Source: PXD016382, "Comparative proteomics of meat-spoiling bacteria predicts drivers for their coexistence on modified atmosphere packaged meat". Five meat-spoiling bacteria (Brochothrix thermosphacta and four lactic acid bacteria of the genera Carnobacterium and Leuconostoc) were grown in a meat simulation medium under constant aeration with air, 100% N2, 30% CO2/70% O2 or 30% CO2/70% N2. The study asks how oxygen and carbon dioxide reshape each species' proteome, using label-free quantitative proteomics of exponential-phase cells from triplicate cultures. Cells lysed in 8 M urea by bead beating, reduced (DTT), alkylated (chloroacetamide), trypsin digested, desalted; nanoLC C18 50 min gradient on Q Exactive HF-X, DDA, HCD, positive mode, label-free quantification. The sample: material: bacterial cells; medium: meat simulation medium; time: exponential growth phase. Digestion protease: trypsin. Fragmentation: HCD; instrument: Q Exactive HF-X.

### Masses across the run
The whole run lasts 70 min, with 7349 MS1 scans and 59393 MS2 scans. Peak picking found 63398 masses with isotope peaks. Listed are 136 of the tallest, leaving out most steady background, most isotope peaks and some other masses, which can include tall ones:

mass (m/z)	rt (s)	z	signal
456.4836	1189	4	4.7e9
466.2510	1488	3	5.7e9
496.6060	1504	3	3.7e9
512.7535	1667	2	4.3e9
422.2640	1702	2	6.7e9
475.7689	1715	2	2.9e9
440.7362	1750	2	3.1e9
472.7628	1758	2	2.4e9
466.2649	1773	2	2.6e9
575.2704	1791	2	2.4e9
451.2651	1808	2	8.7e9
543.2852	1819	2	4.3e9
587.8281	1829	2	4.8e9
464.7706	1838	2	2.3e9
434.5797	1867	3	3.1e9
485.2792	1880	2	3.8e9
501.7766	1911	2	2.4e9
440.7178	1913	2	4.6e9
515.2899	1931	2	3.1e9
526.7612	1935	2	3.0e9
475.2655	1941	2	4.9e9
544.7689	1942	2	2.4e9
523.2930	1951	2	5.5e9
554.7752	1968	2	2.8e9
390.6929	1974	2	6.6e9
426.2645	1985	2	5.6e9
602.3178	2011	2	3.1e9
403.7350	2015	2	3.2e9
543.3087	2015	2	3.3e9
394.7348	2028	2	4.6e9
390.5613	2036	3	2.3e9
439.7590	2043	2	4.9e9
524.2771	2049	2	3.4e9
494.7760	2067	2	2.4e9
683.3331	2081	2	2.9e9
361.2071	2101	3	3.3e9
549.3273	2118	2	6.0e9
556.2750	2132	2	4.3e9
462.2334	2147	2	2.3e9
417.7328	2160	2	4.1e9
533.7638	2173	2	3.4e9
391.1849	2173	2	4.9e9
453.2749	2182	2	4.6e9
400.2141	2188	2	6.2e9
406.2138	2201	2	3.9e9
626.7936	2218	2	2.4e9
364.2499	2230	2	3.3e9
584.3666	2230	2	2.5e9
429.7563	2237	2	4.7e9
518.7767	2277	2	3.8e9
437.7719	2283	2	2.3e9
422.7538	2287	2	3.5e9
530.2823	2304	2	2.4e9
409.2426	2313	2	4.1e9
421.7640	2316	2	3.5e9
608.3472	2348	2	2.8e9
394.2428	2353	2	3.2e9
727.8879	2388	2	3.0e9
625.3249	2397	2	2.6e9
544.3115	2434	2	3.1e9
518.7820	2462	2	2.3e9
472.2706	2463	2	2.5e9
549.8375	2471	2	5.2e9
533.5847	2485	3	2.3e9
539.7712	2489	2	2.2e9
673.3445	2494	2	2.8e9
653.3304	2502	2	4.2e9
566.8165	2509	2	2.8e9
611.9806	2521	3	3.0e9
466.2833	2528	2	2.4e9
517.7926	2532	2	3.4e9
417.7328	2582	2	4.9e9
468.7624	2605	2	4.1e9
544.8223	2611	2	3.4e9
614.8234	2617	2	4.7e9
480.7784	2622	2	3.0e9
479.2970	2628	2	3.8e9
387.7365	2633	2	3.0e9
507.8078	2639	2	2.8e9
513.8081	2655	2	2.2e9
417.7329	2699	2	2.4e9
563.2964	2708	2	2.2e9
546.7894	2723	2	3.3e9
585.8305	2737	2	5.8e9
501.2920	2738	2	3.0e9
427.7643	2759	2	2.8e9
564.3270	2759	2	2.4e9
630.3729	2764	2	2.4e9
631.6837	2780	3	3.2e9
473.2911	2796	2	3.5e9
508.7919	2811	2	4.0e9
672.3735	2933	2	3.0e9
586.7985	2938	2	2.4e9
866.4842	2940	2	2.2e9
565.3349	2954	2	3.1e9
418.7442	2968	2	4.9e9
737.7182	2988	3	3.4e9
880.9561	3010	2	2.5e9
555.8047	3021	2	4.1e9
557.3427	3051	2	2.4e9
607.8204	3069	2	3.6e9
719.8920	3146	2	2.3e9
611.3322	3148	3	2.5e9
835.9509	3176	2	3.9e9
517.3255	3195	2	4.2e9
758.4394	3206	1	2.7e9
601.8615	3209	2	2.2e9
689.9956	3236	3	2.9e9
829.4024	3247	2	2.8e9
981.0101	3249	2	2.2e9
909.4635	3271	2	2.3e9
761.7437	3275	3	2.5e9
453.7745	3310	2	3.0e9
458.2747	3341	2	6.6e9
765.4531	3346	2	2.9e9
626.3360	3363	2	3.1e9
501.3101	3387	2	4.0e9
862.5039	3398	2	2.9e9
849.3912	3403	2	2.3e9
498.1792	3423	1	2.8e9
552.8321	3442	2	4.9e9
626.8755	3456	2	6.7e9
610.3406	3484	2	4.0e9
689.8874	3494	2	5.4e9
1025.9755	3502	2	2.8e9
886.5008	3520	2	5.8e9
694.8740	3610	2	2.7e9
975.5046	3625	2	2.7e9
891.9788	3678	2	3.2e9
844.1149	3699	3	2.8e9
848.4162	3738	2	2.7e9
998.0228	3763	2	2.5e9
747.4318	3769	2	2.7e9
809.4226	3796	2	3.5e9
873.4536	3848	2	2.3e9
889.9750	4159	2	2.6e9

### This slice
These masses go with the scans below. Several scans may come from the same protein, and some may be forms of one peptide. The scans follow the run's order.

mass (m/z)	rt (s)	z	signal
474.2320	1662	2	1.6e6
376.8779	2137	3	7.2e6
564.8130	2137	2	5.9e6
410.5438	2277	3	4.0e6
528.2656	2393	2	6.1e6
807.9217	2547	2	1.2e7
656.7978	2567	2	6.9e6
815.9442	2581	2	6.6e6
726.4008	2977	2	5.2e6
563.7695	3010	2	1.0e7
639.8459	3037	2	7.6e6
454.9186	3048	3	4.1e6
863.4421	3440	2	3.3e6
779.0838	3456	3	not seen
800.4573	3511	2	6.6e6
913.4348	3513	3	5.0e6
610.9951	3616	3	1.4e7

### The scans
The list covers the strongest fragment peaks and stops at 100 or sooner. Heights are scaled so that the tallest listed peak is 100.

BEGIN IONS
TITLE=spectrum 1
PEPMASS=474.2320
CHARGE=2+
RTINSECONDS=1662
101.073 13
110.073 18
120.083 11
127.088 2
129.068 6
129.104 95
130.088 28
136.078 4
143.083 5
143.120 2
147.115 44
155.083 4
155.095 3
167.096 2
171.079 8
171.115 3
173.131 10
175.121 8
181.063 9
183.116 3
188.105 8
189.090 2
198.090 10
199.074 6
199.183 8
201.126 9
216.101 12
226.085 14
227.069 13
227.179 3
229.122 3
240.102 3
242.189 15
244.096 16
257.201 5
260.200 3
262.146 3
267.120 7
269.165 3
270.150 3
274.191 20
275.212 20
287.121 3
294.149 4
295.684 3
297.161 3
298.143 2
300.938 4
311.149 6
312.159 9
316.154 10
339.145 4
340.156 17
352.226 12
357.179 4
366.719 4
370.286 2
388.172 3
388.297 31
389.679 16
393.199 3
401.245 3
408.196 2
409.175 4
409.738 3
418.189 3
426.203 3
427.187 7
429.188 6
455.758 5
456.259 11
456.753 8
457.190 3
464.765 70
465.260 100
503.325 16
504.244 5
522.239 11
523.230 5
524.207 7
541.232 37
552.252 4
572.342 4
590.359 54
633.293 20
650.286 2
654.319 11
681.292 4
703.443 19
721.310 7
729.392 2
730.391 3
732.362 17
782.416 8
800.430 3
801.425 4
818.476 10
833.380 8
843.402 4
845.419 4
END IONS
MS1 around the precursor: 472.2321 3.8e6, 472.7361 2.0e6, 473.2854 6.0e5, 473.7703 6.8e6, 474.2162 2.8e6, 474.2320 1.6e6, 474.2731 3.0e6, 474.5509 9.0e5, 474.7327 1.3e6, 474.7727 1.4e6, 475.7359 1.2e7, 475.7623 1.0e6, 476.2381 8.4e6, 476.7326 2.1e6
Interpretation: NTVEDDVR
Probability correct: 0.90
Alternative assignments: none
What each peak is: 175.121 (y1); 188.105 (a2); 198.090 (b2-H2O); 199.074 (b2-NH3); 216.101 (b2); 274.191 (y2); 297.161 (b3-H2O); 298.143 (b3-NH3); 426.203 (b4-H2O); 427.187 (b4-NH3); 504.244 (y4); 541.232 (b5-H2O); 633.293 (y5); 732.362 (y6)
Another precursor seems to contribute: QDLSDLKK, charge 2, m/z 473.77; its peaks: 147.115 (y1); 244.096 (b2); 275.212 (y2); 357.179 (b3); 388.297 (y3); 503.325 (y4); 590.359 (y5); 703.443 (y6); 800.430 (b7); 818.476 (y7)

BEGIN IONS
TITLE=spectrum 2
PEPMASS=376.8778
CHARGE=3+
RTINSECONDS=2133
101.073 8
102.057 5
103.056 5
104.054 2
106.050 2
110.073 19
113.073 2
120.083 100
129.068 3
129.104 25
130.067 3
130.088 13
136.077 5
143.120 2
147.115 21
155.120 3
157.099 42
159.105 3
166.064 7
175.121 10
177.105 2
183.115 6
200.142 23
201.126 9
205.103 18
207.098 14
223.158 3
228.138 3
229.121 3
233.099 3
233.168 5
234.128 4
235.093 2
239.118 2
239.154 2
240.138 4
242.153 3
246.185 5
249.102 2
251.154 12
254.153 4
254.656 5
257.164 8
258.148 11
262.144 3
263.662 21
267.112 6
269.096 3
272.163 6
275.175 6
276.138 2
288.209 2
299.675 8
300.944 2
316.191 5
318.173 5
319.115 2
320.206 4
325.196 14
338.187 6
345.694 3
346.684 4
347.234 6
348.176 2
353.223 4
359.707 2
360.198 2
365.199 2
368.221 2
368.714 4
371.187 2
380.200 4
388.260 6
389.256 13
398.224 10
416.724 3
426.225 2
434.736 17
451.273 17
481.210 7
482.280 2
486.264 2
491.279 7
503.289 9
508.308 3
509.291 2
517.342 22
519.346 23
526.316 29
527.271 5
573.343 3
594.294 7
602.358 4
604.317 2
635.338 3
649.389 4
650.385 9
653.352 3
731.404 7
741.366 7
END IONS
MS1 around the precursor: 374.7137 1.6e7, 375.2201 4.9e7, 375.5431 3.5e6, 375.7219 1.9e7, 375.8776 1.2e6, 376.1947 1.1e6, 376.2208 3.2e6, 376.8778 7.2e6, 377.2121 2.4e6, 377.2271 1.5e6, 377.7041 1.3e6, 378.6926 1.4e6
Interpretation: FIHEVDIQK
Probability correct: 0.99
Alternative assignments: none
What each peak is: 101.073 (imm Q); 102.057 (imm E); 110.073 (imm H); 120.083 (imm F); 129.104 (y1-H2O); 130.088 (y1-NH3); 147.115 (y1); 233.168 (a2); 257.164 (y2-H2O); 258.148 (y2-NH3); 275.175 (y2); 371.187 (b6^2+); 380.200 (int IHE); 388.260 (y3); 398.224 (b3); 426.225 (y7-NH3^2+); 434.736 (y7^2+); 481.210 (int HEVD); 486.264 (y4-NH3); 491.279 (y8^2+); 503.289 (y4); 527.271 (b4); 602.358 (y5); 731.404 (y6); 741.366 (b6)

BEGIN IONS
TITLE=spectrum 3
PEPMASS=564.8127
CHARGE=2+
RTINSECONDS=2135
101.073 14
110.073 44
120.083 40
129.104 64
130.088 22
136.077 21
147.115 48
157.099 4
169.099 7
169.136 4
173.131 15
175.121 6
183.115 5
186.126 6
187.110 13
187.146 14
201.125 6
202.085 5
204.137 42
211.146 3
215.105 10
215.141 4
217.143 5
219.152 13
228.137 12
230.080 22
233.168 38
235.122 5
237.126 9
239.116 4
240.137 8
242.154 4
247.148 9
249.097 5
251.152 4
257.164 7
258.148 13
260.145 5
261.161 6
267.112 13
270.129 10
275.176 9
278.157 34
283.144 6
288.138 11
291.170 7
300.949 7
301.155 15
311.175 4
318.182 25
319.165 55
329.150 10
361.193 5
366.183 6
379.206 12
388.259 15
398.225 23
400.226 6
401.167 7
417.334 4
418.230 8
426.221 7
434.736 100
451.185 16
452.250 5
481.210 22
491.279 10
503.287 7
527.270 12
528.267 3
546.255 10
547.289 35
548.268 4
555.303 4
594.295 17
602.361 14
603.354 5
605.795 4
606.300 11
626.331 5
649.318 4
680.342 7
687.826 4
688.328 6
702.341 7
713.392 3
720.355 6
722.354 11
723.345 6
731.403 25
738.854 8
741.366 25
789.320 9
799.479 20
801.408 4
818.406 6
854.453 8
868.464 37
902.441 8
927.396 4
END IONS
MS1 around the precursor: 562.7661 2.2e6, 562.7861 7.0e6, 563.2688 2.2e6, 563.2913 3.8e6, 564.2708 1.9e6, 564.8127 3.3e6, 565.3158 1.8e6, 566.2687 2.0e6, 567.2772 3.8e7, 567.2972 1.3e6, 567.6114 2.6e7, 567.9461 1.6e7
The same neutral mass as scan 2, in a different charge state and at about the same time. Shared peaks include that scan's y1, y2, y3, y4, y5, y6, y7^2+ and y8^2+.
Interpretation: FIHEVDIQK
Probability correct: 0.99
Alternative assignments: none
What each peak is: 101.073 (imm Q); 110.073 (imm H); 120.083 (imm F); 129.104 (y1-H2O); 130.088 (y1-NH3); 147.115 (y1); 233.168 (a2); 257.164 (y2-H2O); 258.148 (y2-NH3); 261.161 (b2); 275.176 (y2); 366.183 (int HEV); 388.259 (y3); 398.225 (b3); 426.221 (y7-NH3^2+); 434.736 (y7^2+); 481.210 (int HEVD); 491.279 (y8^2+); 503.287 (y4); 527.270 (b4); 602.361 (y5); 626.331 (b5); 713.392 (y6-H2O); 731.403 (y6); 741.366 (b6); 854.453 (b7); 868.464 (y7)

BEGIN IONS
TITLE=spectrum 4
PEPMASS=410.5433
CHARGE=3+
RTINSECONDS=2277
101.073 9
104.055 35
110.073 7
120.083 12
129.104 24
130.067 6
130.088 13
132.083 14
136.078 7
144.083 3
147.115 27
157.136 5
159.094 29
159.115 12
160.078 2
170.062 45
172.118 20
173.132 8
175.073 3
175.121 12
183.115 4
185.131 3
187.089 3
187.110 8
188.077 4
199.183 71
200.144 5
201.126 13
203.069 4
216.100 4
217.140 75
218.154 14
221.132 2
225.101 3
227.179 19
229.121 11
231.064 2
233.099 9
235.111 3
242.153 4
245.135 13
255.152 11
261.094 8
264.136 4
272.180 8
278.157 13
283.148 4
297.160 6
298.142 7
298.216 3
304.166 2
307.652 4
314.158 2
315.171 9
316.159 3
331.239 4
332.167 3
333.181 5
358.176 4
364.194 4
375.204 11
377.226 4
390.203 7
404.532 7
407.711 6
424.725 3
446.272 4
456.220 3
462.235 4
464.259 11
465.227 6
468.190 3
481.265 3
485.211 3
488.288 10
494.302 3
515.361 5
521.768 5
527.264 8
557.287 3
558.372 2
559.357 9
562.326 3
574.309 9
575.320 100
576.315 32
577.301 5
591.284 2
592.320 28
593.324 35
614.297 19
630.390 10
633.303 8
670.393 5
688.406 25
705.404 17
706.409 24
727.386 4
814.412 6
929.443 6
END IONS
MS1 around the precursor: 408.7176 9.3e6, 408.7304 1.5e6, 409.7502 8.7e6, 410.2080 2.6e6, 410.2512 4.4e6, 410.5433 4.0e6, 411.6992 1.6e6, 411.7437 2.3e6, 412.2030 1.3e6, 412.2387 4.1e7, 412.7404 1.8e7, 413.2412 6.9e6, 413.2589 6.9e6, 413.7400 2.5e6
Interpretation: WLDSLSHNEK with an M+1 precursor
Probability correct: 0.99
Alternative assignments: none
What each peak is: 110.073 (imm H); 129.104 (y1-H2O); 130.088 (y1-NH3); 147.115 (y1); 159.094 (imm W); 187.089 (y3-NH3^2+); 264.136 (y4^2+); 272.180 (a2); 307.652 (y5^2+); 364.194 (y6^2+); 390.203 (y3); 404.532 (precursor-NH3^3+); 407.711 (y7^2+); 456.220 (y8-H2O^2+); 465.227 (y8^2+); 521.768 (y9^2+); 527.264 (y4); 614.297 (y5); 727.386 (y6); 814.412 (y7); 929.443 (y8)

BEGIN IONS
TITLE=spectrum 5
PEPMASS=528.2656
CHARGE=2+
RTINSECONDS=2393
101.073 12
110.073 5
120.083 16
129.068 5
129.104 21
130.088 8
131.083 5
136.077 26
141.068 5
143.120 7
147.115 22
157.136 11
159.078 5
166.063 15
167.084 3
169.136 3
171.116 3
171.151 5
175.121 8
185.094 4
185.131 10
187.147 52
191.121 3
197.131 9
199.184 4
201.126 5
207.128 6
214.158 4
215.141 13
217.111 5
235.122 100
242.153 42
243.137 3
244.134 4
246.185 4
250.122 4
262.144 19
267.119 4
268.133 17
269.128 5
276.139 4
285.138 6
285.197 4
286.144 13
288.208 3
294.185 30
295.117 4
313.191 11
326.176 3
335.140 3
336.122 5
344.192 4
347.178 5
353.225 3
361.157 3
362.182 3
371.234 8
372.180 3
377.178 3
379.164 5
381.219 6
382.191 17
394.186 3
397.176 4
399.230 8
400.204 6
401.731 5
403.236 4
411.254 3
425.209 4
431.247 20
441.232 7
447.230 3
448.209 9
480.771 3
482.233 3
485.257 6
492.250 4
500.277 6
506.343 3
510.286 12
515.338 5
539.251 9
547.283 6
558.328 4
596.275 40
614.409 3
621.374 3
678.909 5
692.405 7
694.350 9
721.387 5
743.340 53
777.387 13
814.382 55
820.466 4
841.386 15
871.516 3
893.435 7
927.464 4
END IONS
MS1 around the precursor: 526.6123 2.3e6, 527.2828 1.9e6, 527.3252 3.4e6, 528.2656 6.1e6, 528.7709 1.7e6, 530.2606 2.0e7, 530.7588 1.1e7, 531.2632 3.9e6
Interpretation: GAIAFGGGYDK
Probability correct: 0.90
Alternative assignments: none
What each peak is: 101.073 (a2); 120.083 (imm F); 129.068 (b2); 129.104 (y1-H2O); 130.088 (y1-NH3); 136.077 (imm Y); 147.115 (y1); 214.158 (a3); 242.153 (b3); 244.134 (y2-H2O); 262.144 (y2); 276.139 (int AFG); 285.197 (a4); 313.191 (b4); 335.140 (int GGGY); 336.122 (int GYD); 372.180 (y7^2+); 403.236 (int AIAF); 425.209 (y3); 482.233 (y4); 539.251 (y5); 596.275 (y6); 743.340 (y7); 814.382 (y8); 927.464 (y9)

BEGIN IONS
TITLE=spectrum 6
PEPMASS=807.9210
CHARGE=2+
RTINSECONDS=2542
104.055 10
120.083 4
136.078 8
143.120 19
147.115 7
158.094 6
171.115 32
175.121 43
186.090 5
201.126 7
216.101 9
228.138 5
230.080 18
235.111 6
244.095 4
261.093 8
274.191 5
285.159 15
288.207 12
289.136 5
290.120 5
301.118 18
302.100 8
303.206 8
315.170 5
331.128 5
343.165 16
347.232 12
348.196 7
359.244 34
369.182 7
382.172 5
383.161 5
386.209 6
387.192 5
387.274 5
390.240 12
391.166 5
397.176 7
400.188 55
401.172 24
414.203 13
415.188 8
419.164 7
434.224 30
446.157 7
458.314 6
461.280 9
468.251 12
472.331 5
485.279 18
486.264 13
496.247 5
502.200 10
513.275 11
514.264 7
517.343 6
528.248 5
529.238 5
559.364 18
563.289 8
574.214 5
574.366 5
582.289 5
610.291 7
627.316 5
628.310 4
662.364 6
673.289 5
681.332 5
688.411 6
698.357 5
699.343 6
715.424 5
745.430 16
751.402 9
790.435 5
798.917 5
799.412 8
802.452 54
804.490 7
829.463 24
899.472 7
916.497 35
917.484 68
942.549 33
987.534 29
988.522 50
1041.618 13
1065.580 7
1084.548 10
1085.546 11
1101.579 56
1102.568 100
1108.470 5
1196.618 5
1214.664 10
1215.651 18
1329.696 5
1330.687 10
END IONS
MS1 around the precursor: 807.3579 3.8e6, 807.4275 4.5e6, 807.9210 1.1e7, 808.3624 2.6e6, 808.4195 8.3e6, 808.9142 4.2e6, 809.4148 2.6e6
Interpretation: TNDDQVINQEALVR
Probability correct: 0.90
Alternative assignments: none
What each peak is: 158.094 (y1-NH3); 175.121 (y1); 216.101 (b2); 274.191 (y2); 331.128 (b3); 387.274 (y3); 446.157 (b4); 458.314 (y4); 574.214 (b5); 673.289 (b6); 715.424 (y6); 798.917 (precursor-H2O^2+); 799.412 (precursor-NH3^2+); 829.463 (y7); 942.549 (y8); 1041.618 (y9)
Another precursor seems to contribute: SAMEMNM[+15.9949]STVAVTVK, charge 2, m/z 807.89; its peaks: 147.115 (y1); 290.120 (b3); 347.232 (y3); 419.164 (b4); 517.343 (y5); 804.490 (y8); 1065.580 (y10); 1196.618 (y11)

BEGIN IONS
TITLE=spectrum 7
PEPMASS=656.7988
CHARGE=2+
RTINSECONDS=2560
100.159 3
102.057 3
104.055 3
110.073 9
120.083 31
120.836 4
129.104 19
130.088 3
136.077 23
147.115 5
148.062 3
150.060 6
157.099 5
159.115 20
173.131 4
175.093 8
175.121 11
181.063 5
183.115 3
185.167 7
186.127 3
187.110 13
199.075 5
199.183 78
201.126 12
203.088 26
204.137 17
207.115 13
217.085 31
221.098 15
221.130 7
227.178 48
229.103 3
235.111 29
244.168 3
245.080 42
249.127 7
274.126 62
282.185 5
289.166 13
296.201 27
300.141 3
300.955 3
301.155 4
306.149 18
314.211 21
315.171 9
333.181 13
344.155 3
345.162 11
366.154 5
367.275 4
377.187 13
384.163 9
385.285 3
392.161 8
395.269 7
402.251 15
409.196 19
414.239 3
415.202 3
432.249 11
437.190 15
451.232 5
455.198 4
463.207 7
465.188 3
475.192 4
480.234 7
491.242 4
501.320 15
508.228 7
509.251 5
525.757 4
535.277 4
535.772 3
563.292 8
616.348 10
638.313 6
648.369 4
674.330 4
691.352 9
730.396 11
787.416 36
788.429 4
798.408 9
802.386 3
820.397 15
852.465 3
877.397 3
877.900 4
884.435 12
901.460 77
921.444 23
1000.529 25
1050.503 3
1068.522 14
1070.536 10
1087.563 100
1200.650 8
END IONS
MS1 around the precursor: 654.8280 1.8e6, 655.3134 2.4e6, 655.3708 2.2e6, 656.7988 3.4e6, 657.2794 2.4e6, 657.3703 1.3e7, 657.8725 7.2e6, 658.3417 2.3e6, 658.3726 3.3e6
Interpretation: DEFTEQMVEGK
Probability correct: 0.99
Alternative assignments: none
What each peak is: 102.057 (imm E); 104.055 (imm M); 120.083 (imm F); 129.104 (y1-H2O); 130.088 (y1-NH3); 147.115 (y1); 186.127 (y2-H2O); 187.110 (y2-NH3); 204.137 (y2); 217.085 (a2); 245.080 (b2); 315.171 (y3-H2O); 333.181 (y3); 414.239 (y4-H2O); 432.249 (y4); 475.192 (b4-H2O); 525.757 (y9-H2O^2+); 563.292 (y5); 674.330 (y6-NH3); 691.352 (y6); 802.386 (y7-H2O); 820.397 (y7); 921.444 (y8); 1050.503 (y9-H2O); 1068.522 (y9)
Another precursor seems to contribute: ILSVNGNDVINR, charge 2, m/z 657.37; its peaks: 175.121 (y1); 227.178 (b2); 289.166 (y2); 314.211 (b3); 402.251 (y3); 501.320 (y4); 616.348 (y5); 730.396 (y6); 787.416 (y7); 901.460 (y8); 1000.529 (y9); 1087.563 (y10); 1200.650 (y11)

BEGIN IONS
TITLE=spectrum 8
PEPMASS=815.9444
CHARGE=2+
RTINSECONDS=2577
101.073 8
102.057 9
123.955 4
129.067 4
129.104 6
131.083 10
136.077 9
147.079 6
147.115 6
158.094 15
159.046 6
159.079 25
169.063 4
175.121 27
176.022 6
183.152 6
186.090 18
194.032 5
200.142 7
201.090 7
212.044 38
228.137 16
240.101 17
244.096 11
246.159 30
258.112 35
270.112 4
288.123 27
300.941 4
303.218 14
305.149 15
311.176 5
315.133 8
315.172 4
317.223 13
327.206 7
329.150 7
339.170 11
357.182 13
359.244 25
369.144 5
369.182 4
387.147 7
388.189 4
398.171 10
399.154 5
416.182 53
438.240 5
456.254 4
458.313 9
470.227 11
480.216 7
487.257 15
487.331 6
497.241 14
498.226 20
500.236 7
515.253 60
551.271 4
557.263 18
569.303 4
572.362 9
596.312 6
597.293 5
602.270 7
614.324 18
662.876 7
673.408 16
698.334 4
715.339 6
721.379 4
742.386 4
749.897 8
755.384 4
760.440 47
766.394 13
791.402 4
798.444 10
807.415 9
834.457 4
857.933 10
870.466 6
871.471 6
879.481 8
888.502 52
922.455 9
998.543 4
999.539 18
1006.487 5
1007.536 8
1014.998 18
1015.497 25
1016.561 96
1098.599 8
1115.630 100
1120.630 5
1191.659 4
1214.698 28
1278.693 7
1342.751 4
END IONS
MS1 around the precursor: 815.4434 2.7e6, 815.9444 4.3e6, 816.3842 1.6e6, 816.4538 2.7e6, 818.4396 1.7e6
Interpretation: SAEQVVQQSTNVIAR with an M+1 precursor
Probability correct: 0.99
Alternative assignments: none
What each peak is: 101.073 (imm Q); 102.057 (imm E); 131.083 (a2); 158.094 (y1-NH3); 159.079 (b2); 175.121 (y1); 200.142 (int QV-CO); 201.090 (int AE); 228.137 (int QV); 240.101 (int EQ-H2O); 246.159 (y2); 258.112 (int EQ); 270.112 (b3-H2O); 288.123 (b3); 315.172 (int TNV); 327.206 (int QVV); 329.150 (int AEQ); 339.170 (int EQV-H2O); 357.182 (int EQV); 359.244 (y3); 388.189 (a4); 398.171 (b4-H2O); 399.154 (b4-NH3); 416.182 (b4); 456.254 (int EQVV); 458.313 (y4); 487.257 (a5); 497.241 (b5-H2O); 498.226 (b5-NH3); 515.253 (b5); 572.362 (y5); 596.312 (b6-H2O); 597.293 (b6-NH3); 614.324 (b6); 662.876 (y12-H2O^2+); 673.408 (y6); 742.386 (b7); 760.440 (y7); 871.471 (y8-NH3); 888.502 (y8); 998.543 (y9-H2O); 999.539 (y9-NH3); 1016.561 (y9); 1098.599 (y10-NH3); 1115.630 (y10); 1214.698 (y11); 1342.751 (y12)

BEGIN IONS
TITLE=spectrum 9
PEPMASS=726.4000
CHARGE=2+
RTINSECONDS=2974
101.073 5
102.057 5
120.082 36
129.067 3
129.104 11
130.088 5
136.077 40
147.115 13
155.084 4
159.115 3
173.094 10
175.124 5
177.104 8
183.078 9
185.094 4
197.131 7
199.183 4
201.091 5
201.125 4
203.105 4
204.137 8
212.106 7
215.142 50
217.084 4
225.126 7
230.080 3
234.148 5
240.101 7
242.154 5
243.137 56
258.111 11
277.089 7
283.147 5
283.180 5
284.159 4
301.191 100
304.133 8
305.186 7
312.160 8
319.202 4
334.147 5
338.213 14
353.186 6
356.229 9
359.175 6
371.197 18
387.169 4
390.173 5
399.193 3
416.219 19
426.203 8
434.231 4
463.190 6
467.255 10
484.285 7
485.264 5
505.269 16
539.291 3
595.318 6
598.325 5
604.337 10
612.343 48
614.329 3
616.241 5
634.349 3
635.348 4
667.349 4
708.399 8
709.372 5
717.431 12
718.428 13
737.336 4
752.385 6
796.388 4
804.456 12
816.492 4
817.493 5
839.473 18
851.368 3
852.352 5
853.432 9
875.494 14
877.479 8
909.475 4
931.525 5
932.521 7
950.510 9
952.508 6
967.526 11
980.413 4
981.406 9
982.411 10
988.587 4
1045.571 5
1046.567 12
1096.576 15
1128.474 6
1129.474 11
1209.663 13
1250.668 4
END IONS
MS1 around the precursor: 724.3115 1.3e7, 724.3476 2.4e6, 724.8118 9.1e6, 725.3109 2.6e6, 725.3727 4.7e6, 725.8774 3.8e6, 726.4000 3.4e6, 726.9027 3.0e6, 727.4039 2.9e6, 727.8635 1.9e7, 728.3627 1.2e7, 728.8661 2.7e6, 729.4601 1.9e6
Interpretation: EILEQLNPVDPGK
Probability correct: 0.99
Alternative assignments: none
What each peak is: 101.073 (imm Q); 102.057 (a1); 129.104 (y1-H2O); 130.088 (y1-NH3); 147.115 (y1); 155.084 (int PG); 197.131 (int PV); 204.137 (y2); 212.106 (int NP); 215.142 (a2); 225.126 (b2-H2O); 242.154 (int QL); 243.137 (b2); 283.180 (y3-H2O); 301.191 (y3); 312.160 (int PVD); 338.213 (b3-H2O); 353.186 (int LEQ-H2O); 371.197 (int LEQ); 399.193 (y4-NH3); 416.219 (y4); 426.203 (int NPVD); 467.255 (b4-H2O); 484.285 (int ILEQ); 485.264 (b4); 595.318 (b5-H2O); 612.343 (y6); 708.399 (b6-H2O); 839.473 (y8); 950.510 (y9-NH3); 967.526 (y9); 1096.576 (y10); 1209.663 (y11)
Another precursor seems to contribute: EAGFNDVLVAEASK, charge 2, m/z 725.37; its peaks: 201.091 (b2); 234.148 (y2); 258.111 (b3); 305.186 (y3); 434.231 (y4); 505.269 (y5); 604.337 (y6); 816.492 (y8); 931.525 (y9); 1045.571 (y10)

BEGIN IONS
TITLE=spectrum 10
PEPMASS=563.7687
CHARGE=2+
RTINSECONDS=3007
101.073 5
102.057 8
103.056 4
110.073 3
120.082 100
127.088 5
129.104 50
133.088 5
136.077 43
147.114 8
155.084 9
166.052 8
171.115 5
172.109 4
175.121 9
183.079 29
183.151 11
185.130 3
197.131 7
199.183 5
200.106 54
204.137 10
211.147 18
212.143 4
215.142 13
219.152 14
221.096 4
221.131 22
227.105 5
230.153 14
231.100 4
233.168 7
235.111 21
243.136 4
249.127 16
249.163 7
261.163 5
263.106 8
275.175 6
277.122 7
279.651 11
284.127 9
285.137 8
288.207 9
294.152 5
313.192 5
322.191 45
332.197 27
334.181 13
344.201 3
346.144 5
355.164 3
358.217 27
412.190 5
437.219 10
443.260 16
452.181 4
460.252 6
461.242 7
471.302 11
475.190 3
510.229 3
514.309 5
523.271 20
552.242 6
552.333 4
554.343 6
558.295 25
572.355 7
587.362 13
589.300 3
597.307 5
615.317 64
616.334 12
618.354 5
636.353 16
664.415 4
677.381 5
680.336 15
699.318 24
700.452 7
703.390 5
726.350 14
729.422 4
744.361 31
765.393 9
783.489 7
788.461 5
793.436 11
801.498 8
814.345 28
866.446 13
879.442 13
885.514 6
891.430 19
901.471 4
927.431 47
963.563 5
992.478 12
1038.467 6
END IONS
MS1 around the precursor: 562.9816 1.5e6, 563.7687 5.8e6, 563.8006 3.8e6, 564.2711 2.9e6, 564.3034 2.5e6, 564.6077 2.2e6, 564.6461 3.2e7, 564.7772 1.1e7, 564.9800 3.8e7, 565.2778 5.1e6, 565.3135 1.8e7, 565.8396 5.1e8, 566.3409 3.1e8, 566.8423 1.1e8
Interpretation: AQLDFDDFR
Probability correct: 0.99
Alternative assignments: none
What each peak is: 101.073 (imm Q); 120.082 (imm F); 172.109 (a2); 175.121 (y1); 183.079 (b2-NH3); 200.106 (b2); 313.192 (b3); 322.191 (y2); 437.219 (y3); 699.318 (y5); 814.345 (y6); 927.431 (y7); 1038.467 (y8-NH3)

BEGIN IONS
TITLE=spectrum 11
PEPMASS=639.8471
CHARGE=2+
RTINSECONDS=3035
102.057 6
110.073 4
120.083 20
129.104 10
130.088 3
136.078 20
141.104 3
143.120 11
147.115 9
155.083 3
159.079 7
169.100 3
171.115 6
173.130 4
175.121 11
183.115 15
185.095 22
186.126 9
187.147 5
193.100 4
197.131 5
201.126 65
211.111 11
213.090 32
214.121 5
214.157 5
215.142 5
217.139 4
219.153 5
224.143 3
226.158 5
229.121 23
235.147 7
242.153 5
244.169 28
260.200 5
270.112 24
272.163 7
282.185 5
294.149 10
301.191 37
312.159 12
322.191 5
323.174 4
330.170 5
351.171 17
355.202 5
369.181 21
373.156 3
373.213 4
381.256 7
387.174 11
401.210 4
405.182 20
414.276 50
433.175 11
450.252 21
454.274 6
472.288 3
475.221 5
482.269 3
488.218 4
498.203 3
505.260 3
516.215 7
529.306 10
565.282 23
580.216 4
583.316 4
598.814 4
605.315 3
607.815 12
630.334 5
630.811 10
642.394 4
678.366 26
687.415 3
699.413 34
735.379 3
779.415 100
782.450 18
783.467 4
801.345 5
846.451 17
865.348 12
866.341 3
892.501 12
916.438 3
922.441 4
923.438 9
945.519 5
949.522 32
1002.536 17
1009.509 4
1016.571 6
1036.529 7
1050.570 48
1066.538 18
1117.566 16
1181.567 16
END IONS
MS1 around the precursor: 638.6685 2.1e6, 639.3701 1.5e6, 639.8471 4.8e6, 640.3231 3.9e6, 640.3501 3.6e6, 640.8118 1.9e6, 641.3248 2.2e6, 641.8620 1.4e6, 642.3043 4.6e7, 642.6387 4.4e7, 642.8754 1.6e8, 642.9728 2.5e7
Interpretation: EVTGITLDQFR
Probability correct: 0.99
Alternative assignments: none
What each peak is: 102.057 (a1); 120.083 (imm F); 175.121 (y1); 201.126 (a2); 211.111 (b2-H2O); 229.121 (b2); 272.163 (int TGI); 312.159 (b3-H2O); 322.191 (y2); 330.170 (b3); 369.181 (b4-H2O); 373.213 (int TGIT); 450.252 (y3); 482.269 (b5-H2O); 565.282 (y4); 583.316 (b6-H2O); 678.366 (y5); 779.415 (y6); 892.501 (y7); 949.522 (y8); 1050.570 (y9)

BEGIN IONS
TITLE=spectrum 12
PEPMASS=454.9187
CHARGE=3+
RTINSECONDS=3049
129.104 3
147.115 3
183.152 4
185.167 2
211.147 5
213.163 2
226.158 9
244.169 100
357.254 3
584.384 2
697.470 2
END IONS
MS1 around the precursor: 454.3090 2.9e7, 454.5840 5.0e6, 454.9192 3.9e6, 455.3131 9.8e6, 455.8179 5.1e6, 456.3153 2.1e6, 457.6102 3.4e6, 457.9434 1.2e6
Interpretation: no peptide assigned

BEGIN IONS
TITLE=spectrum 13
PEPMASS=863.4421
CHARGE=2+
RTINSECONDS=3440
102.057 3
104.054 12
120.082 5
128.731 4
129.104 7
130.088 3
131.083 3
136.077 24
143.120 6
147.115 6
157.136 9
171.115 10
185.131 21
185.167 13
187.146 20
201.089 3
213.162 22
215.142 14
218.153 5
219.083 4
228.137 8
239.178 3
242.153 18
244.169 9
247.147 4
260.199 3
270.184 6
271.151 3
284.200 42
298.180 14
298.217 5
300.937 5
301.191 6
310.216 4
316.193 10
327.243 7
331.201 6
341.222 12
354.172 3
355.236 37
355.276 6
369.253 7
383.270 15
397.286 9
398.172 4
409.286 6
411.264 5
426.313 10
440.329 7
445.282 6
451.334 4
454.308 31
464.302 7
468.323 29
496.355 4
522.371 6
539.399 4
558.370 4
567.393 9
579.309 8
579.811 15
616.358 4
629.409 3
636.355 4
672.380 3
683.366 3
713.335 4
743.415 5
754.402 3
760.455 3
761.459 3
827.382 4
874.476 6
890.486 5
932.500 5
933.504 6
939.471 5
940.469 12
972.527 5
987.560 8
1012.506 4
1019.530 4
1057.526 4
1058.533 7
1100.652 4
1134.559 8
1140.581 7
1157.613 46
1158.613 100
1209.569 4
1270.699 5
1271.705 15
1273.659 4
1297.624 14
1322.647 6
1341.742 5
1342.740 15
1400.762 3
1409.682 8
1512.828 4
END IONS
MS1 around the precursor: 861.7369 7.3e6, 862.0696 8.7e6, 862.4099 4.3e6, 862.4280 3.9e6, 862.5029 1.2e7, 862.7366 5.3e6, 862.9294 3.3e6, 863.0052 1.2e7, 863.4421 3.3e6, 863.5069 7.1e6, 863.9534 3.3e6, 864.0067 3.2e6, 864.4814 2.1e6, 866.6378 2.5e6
Interpretation: TLTIYDEFANNLSPK
Probability correct: 0.90
Alternative assignments: none
What each peak is: 102.057 (imm E); 120.082 (imm F); 129.104 (y1-H2O); 130.088 (y1-NH3); 136.077 (imm Y); 147.115 (y1); 187.146 (a2); 215.142 (b2); 244.169 (y2); 298.180 (b3-H2O); 316.193 (b3); 331.201 (y3); 411.264 (b4-H2O); 672.380 (y6); 743.415 (y7); 890.486 (y8); 1019.530 (y9); 1134.559 (y10); 1297.624 (y11)
Another precursor seems to contribute: LVAVALPQGDMALNIAK, charge 2, m/z 862.50; its peaks: 213.162 (b2); 218.153 (y2); 284.200 (b3); 383.270 (b4); 445.282 (y4); 454.308 (b5); 558.370 (y5); 567.393 (b6); 629.409 (y6); 760.455 (y7); 932.500 (y9); 1157.613 (y11); 1270.699 (y12); 1341.742 (y13)

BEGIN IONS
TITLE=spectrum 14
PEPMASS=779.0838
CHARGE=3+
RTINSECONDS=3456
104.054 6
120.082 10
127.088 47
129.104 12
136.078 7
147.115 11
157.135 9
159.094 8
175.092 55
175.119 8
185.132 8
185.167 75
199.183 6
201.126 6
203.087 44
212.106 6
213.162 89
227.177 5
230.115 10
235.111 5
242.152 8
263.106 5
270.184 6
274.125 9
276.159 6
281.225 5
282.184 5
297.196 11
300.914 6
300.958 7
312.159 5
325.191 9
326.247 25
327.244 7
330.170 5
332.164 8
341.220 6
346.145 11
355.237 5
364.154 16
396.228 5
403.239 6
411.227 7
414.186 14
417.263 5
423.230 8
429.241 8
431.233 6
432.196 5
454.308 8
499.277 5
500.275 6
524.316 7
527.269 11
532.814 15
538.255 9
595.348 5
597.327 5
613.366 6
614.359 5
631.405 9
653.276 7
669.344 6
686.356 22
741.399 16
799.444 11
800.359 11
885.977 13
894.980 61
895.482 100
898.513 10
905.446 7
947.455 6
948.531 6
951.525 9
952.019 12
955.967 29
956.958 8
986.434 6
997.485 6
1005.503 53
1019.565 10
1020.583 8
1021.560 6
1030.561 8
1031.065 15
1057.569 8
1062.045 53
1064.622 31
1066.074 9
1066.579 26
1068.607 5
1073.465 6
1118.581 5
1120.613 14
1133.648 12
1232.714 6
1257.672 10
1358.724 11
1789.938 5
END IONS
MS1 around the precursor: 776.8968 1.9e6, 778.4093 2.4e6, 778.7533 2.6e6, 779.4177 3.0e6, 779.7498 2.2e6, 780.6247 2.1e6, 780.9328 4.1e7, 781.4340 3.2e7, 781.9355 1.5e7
Interpretation: VLIVTNRPAIANSWFDDFEK
Probability correct: 0.99
Alternative assignments: none
What each peak is: 120.082 (imm F); 129.104 (y1-H2O); 147.115 (y1); 159.094 (imm W); 185.167 (a2); 213.162 (b2); 276.159 (y2); 282.184 (int PAI); 326.247 (b3); 423.230 (y3); 538.255 (y4); 800.359 (y6); 905.446 (y15^2+); 947.455 (y16-NH3^2+); 955.967 (y16^2+); 986.434 (y7); 1005.503 (y17^2+); 1062.045 (y18^2+); 1073.465 (y8); 1118.581 (y19^2+)
Another precursor seems to contribute: AMAGTIPSFVTHTATTDVLIMR, charge 3, m/z 778.41; its peaks: 203.087 (b2); 274.125 (b3); 432.196 (b5); 631.405 (y5); 948.531 (y8); 1019.565 (y9); 1120.613 (y10); 1257.672 (y11); 1358.724 (y12)

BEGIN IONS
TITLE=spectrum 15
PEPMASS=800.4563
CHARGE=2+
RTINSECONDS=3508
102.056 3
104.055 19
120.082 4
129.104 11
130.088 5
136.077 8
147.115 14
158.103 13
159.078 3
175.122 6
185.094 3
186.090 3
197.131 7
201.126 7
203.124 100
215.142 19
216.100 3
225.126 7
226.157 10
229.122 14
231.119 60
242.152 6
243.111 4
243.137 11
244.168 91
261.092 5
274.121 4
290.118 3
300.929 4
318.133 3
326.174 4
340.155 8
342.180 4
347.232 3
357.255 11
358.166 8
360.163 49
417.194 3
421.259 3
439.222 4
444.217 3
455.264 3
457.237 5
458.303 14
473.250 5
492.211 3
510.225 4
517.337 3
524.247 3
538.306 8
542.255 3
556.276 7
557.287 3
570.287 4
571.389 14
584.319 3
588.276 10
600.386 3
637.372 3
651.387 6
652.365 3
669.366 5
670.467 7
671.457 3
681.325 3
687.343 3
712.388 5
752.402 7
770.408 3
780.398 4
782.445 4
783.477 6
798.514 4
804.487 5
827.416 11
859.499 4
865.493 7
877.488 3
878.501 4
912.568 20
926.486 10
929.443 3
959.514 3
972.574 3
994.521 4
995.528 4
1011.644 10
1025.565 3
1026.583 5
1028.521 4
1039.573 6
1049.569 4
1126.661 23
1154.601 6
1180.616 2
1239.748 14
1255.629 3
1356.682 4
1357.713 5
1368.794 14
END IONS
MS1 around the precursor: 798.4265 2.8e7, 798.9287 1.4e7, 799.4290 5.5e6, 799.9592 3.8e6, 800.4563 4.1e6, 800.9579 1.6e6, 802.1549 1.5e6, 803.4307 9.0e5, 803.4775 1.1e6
Interpretation: MVELDVNQVLTIPK with an M+1 precursor
Probability correct: 0.99
Alternative assignments: none
What each peak is: 102.056 (imm E); 104.055 (imm M); 129.104 (y1-H2O); 130.088 (y1-NH3); 147.115 (y1); 197.131 (int LT-H2O); 201.126 (int VE-CO); 203.124 (a2); 215.142 (int LT); 225.126 (int EL-H2O); 226.157 (y2-H2O); 229.122 (int VE); 231.119 (b2); 243.111 (int NQ); 243.137 (int EL); 244.168 (y2); 340.155 (int ELD-H2O); 342.180 (int VNQ); 357.255 (y3); 358.166 (int ELD); 360.163 (b3); 455.264 (int NQVL); 457.237 (int VELD); 458.303 (y4); 473.250 (b4); 571.389 (y5); 588.276 (b5); 687.343 (b6); 798.514 (y7); 912.568 (y8); 929.443 (b8); 1028.521 (b9); 1126.661 (y10); 1239.748 (y11); 1368.794 (y12)

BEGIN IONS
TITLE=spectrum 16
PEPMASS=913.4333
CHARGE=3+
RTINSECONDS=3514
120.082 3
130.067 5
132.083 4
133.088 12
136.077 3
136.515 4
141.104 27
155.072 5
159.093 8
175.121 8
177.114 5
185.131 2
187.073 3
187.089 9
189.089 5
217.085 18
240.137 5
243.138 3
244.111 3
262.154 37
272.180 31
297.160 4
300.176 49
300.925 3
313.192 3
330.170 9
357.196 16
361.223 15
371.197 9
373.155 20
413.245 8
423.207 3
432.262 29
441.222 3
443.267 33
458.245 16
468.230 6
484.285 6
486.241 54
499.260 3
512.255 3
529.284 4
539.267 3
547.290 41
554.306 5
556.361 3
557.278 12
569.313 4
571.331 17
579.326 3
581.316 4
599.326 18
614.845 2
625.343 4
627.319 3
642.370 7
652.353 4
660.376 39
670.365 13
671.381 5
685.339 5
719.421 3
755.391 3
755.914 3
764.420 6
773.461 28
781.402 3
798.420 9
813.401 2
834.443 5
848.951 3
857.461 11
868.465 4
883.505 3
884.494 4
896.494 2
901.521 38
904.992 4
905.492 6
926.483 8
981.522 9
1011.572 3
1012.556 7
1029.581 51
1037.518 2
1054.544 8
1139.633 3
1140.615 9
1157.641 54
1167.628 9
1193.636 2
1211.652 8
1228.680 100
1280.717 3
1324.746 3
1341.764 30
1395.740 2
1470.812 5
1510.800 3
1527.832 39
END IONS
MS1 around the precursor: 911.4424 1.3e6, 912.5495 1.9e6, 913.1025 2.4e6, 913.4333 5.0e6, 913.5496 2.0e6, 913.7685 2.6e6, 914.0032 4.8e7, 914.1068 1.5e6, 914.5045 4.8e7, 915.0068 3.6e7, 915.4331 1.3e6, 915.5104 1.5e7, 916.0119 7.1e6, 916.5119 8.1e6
Interpretation: SELADYFDDKQSEDIFDYIPAQK with an M+1 precursor
Probability correct: 0.50
Alternative assignments: none
What each peak is: 120.082 (imm F); 136.077 (imm Y); 189.089 (a2); 217.085 (b2); 330.170 (b3); 443.267 (y4); 556.361 (y5); 719.421 (y6); 834.443 (y7); 981.522 (y8)

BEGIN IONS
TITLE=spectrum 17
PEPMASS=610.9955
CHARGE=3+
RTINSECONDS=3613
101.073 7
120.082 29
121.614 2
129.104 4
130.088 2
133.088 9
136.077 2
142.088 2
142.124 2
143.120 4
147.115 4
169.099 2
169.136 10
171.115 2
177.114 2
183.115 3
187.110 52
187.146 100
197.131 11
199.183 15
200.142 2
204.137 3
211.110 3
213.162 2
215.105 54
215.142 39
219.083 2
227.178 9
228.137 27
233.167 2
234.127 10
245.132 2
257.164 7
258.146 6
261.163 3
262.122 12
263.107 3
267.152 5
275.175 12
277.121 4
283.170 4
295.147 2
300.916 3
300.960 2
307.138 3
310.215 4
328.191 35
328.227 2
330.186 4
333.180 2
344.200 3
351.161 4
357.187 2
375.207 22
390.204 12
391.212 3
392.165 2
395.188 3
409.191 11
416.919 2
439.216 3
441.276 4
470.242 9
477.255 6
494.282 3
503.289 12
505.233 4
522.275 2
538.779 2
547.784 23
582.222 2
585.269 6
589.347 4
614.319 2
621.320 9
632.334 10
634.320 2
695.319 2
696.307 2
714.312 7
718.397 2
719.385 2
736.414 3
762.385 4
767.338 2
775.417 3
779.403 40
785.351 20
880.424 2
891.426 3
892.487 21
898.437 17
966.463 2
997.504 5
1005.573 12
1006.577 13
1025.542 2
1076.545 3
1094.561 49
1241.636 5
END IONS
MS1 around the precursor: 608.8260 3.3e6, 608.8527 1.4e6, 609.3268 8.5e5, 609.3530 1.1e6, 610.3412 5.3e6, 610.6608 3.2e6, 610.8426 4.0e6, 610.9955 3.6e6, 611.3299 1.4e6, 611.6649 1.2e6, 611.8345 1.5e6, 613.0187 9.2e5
Interpretation: TLLNFFPVIAEDHEGK with an M+1 precursor
Probability correct: 0.99
Alternative assignments: none
What each peak is: 120.082 (imm F); 129.104 (y1-H2O); 130.088 (y1-NH3); 147.115 (y1); 187.110 (y2-NH3); 187.146 (a2); 197.131 (b2-H2O); 199.183 (int LL-CO); 200.142 (int LN-CO); 204.137 (y2); 213.162 (int VI); 215.142 (b2); 227.178 (int LL); 228.137 (int LN); 234.127 (int NF-CO); 245.132 (int FP); 262.122 (int NF); 267.152 (int FF-CO); 295.147 (int FF); 310.215 (b3-H2O); 328.227 (b3); 333.180 (y3); 344.200 (int FPV); 375.207 (int LNF); 409.191 (int NFF); 470.242 (y4); 522.275 (int LNFF); 538.779 (y10-H2O^2+); 547.784 (y10^2+); 585.269 (y5); 589.347 (b5); 621.320 (y11^2+); 696.307 (y6-H2O); 714.312 (y6); 718.397 (b6-H2O); 719.385 (b6-NH3); 736.414 (b6); 767.338 (y7-H2O); 785.351 (y7); 880.424 (y8-H2O); 898.437 (y8); 997.504 (y9); 1076.545 (y10-H2O); 1094.561 (y10); 1241.636 (y11)

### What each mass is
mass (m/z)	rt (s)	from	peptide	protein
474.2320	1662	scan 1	NTVEDDVR	DEAD/DEAH box helicase family protein (A0AB35G1V1)
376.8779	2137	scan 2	FIHEVDIQK	DEAD/DEAH box helicase family protein (A0AB35G1V1)
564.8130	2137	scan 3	FIHEVDIQK	DEAD/DEAH box helicase family protein (A0AB35G1V1)
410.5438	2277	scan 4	WLDSLSHNEK with an M+1 precursor	DEAD/DEAH box helicase family protein (A0AB35G1V1)
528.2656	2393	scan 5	GAIAFGGGYDK	DEAD/DEAH box helicase family protein (A0AB35G1V1)
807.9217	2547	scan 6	TNDDQVINQEALVR	DEAD/DEAH box helicase family protein (A0AB35G1V1)
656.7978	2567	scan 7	DEFTEQMVEGK	DEAD/DEAH box helicase family protein (A0AB35G1V1)
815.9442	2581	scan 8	SAEQVVQQSTNVIAR with an M+1 precursor	DEAD/DEAH box helicase family protein (A0AB35G1V1)
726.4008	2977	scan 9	EILEQLNPVDPGK	DEAD/DEAH box helicase family protein (A0AB35G1V1)
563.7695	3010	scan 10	AQLDFDDFR	DEAD/DEAH box helicase family protein (A0AB35G1V1)
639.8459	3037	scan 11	EVTGITLDQFR	DEAD/DEAH box helicase family protein (A0AB35G1V1)
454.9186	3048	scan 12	unknown	-
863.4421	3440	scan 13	TLTIYDEFANNLSPK	DEAD/DEAH box helicase family protein (A0AB35G1V1)
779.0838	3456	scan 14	VLIVTNRPAIANSWFDDFEK	DEAD/DEAH box helicase family protein (A0AB35G1V1)
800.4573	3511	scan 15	MVELDVNQVLTIPK with an M+1 precursor	DEAD/DEAH box helicase family protein (A0AB35G1V1)
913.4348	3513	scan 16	SELADYFDDKQSEDIFDYIPAQK with an M+1 precursor (only a guess)	DEAD/DEAH box helicase family protein (A0AB35G1V1), if the peptide is right
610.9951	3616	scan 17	TLLNFFPVIAEDHEGK with an M+1 precursor	DEAD/DEAH box helicase family protein (A0AB35G1V1)

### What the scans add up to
- Scans 1, 2, 3, 4, 5, 6, 7, 8, 9, 10, 11, 13, 14, 15 and 17: 14 peptides of DEAD/DEAH box helicase family protein (KII88_09180, A0AB35G1V1). These scans cover residues 119-127, 191-210, 236-246, 260-270, 404-422, 474-487, 565-579, 596-625, 657-669, 759-773, 858-865 and 903-913 of its 1092 residues. Scan 16 may belong here too.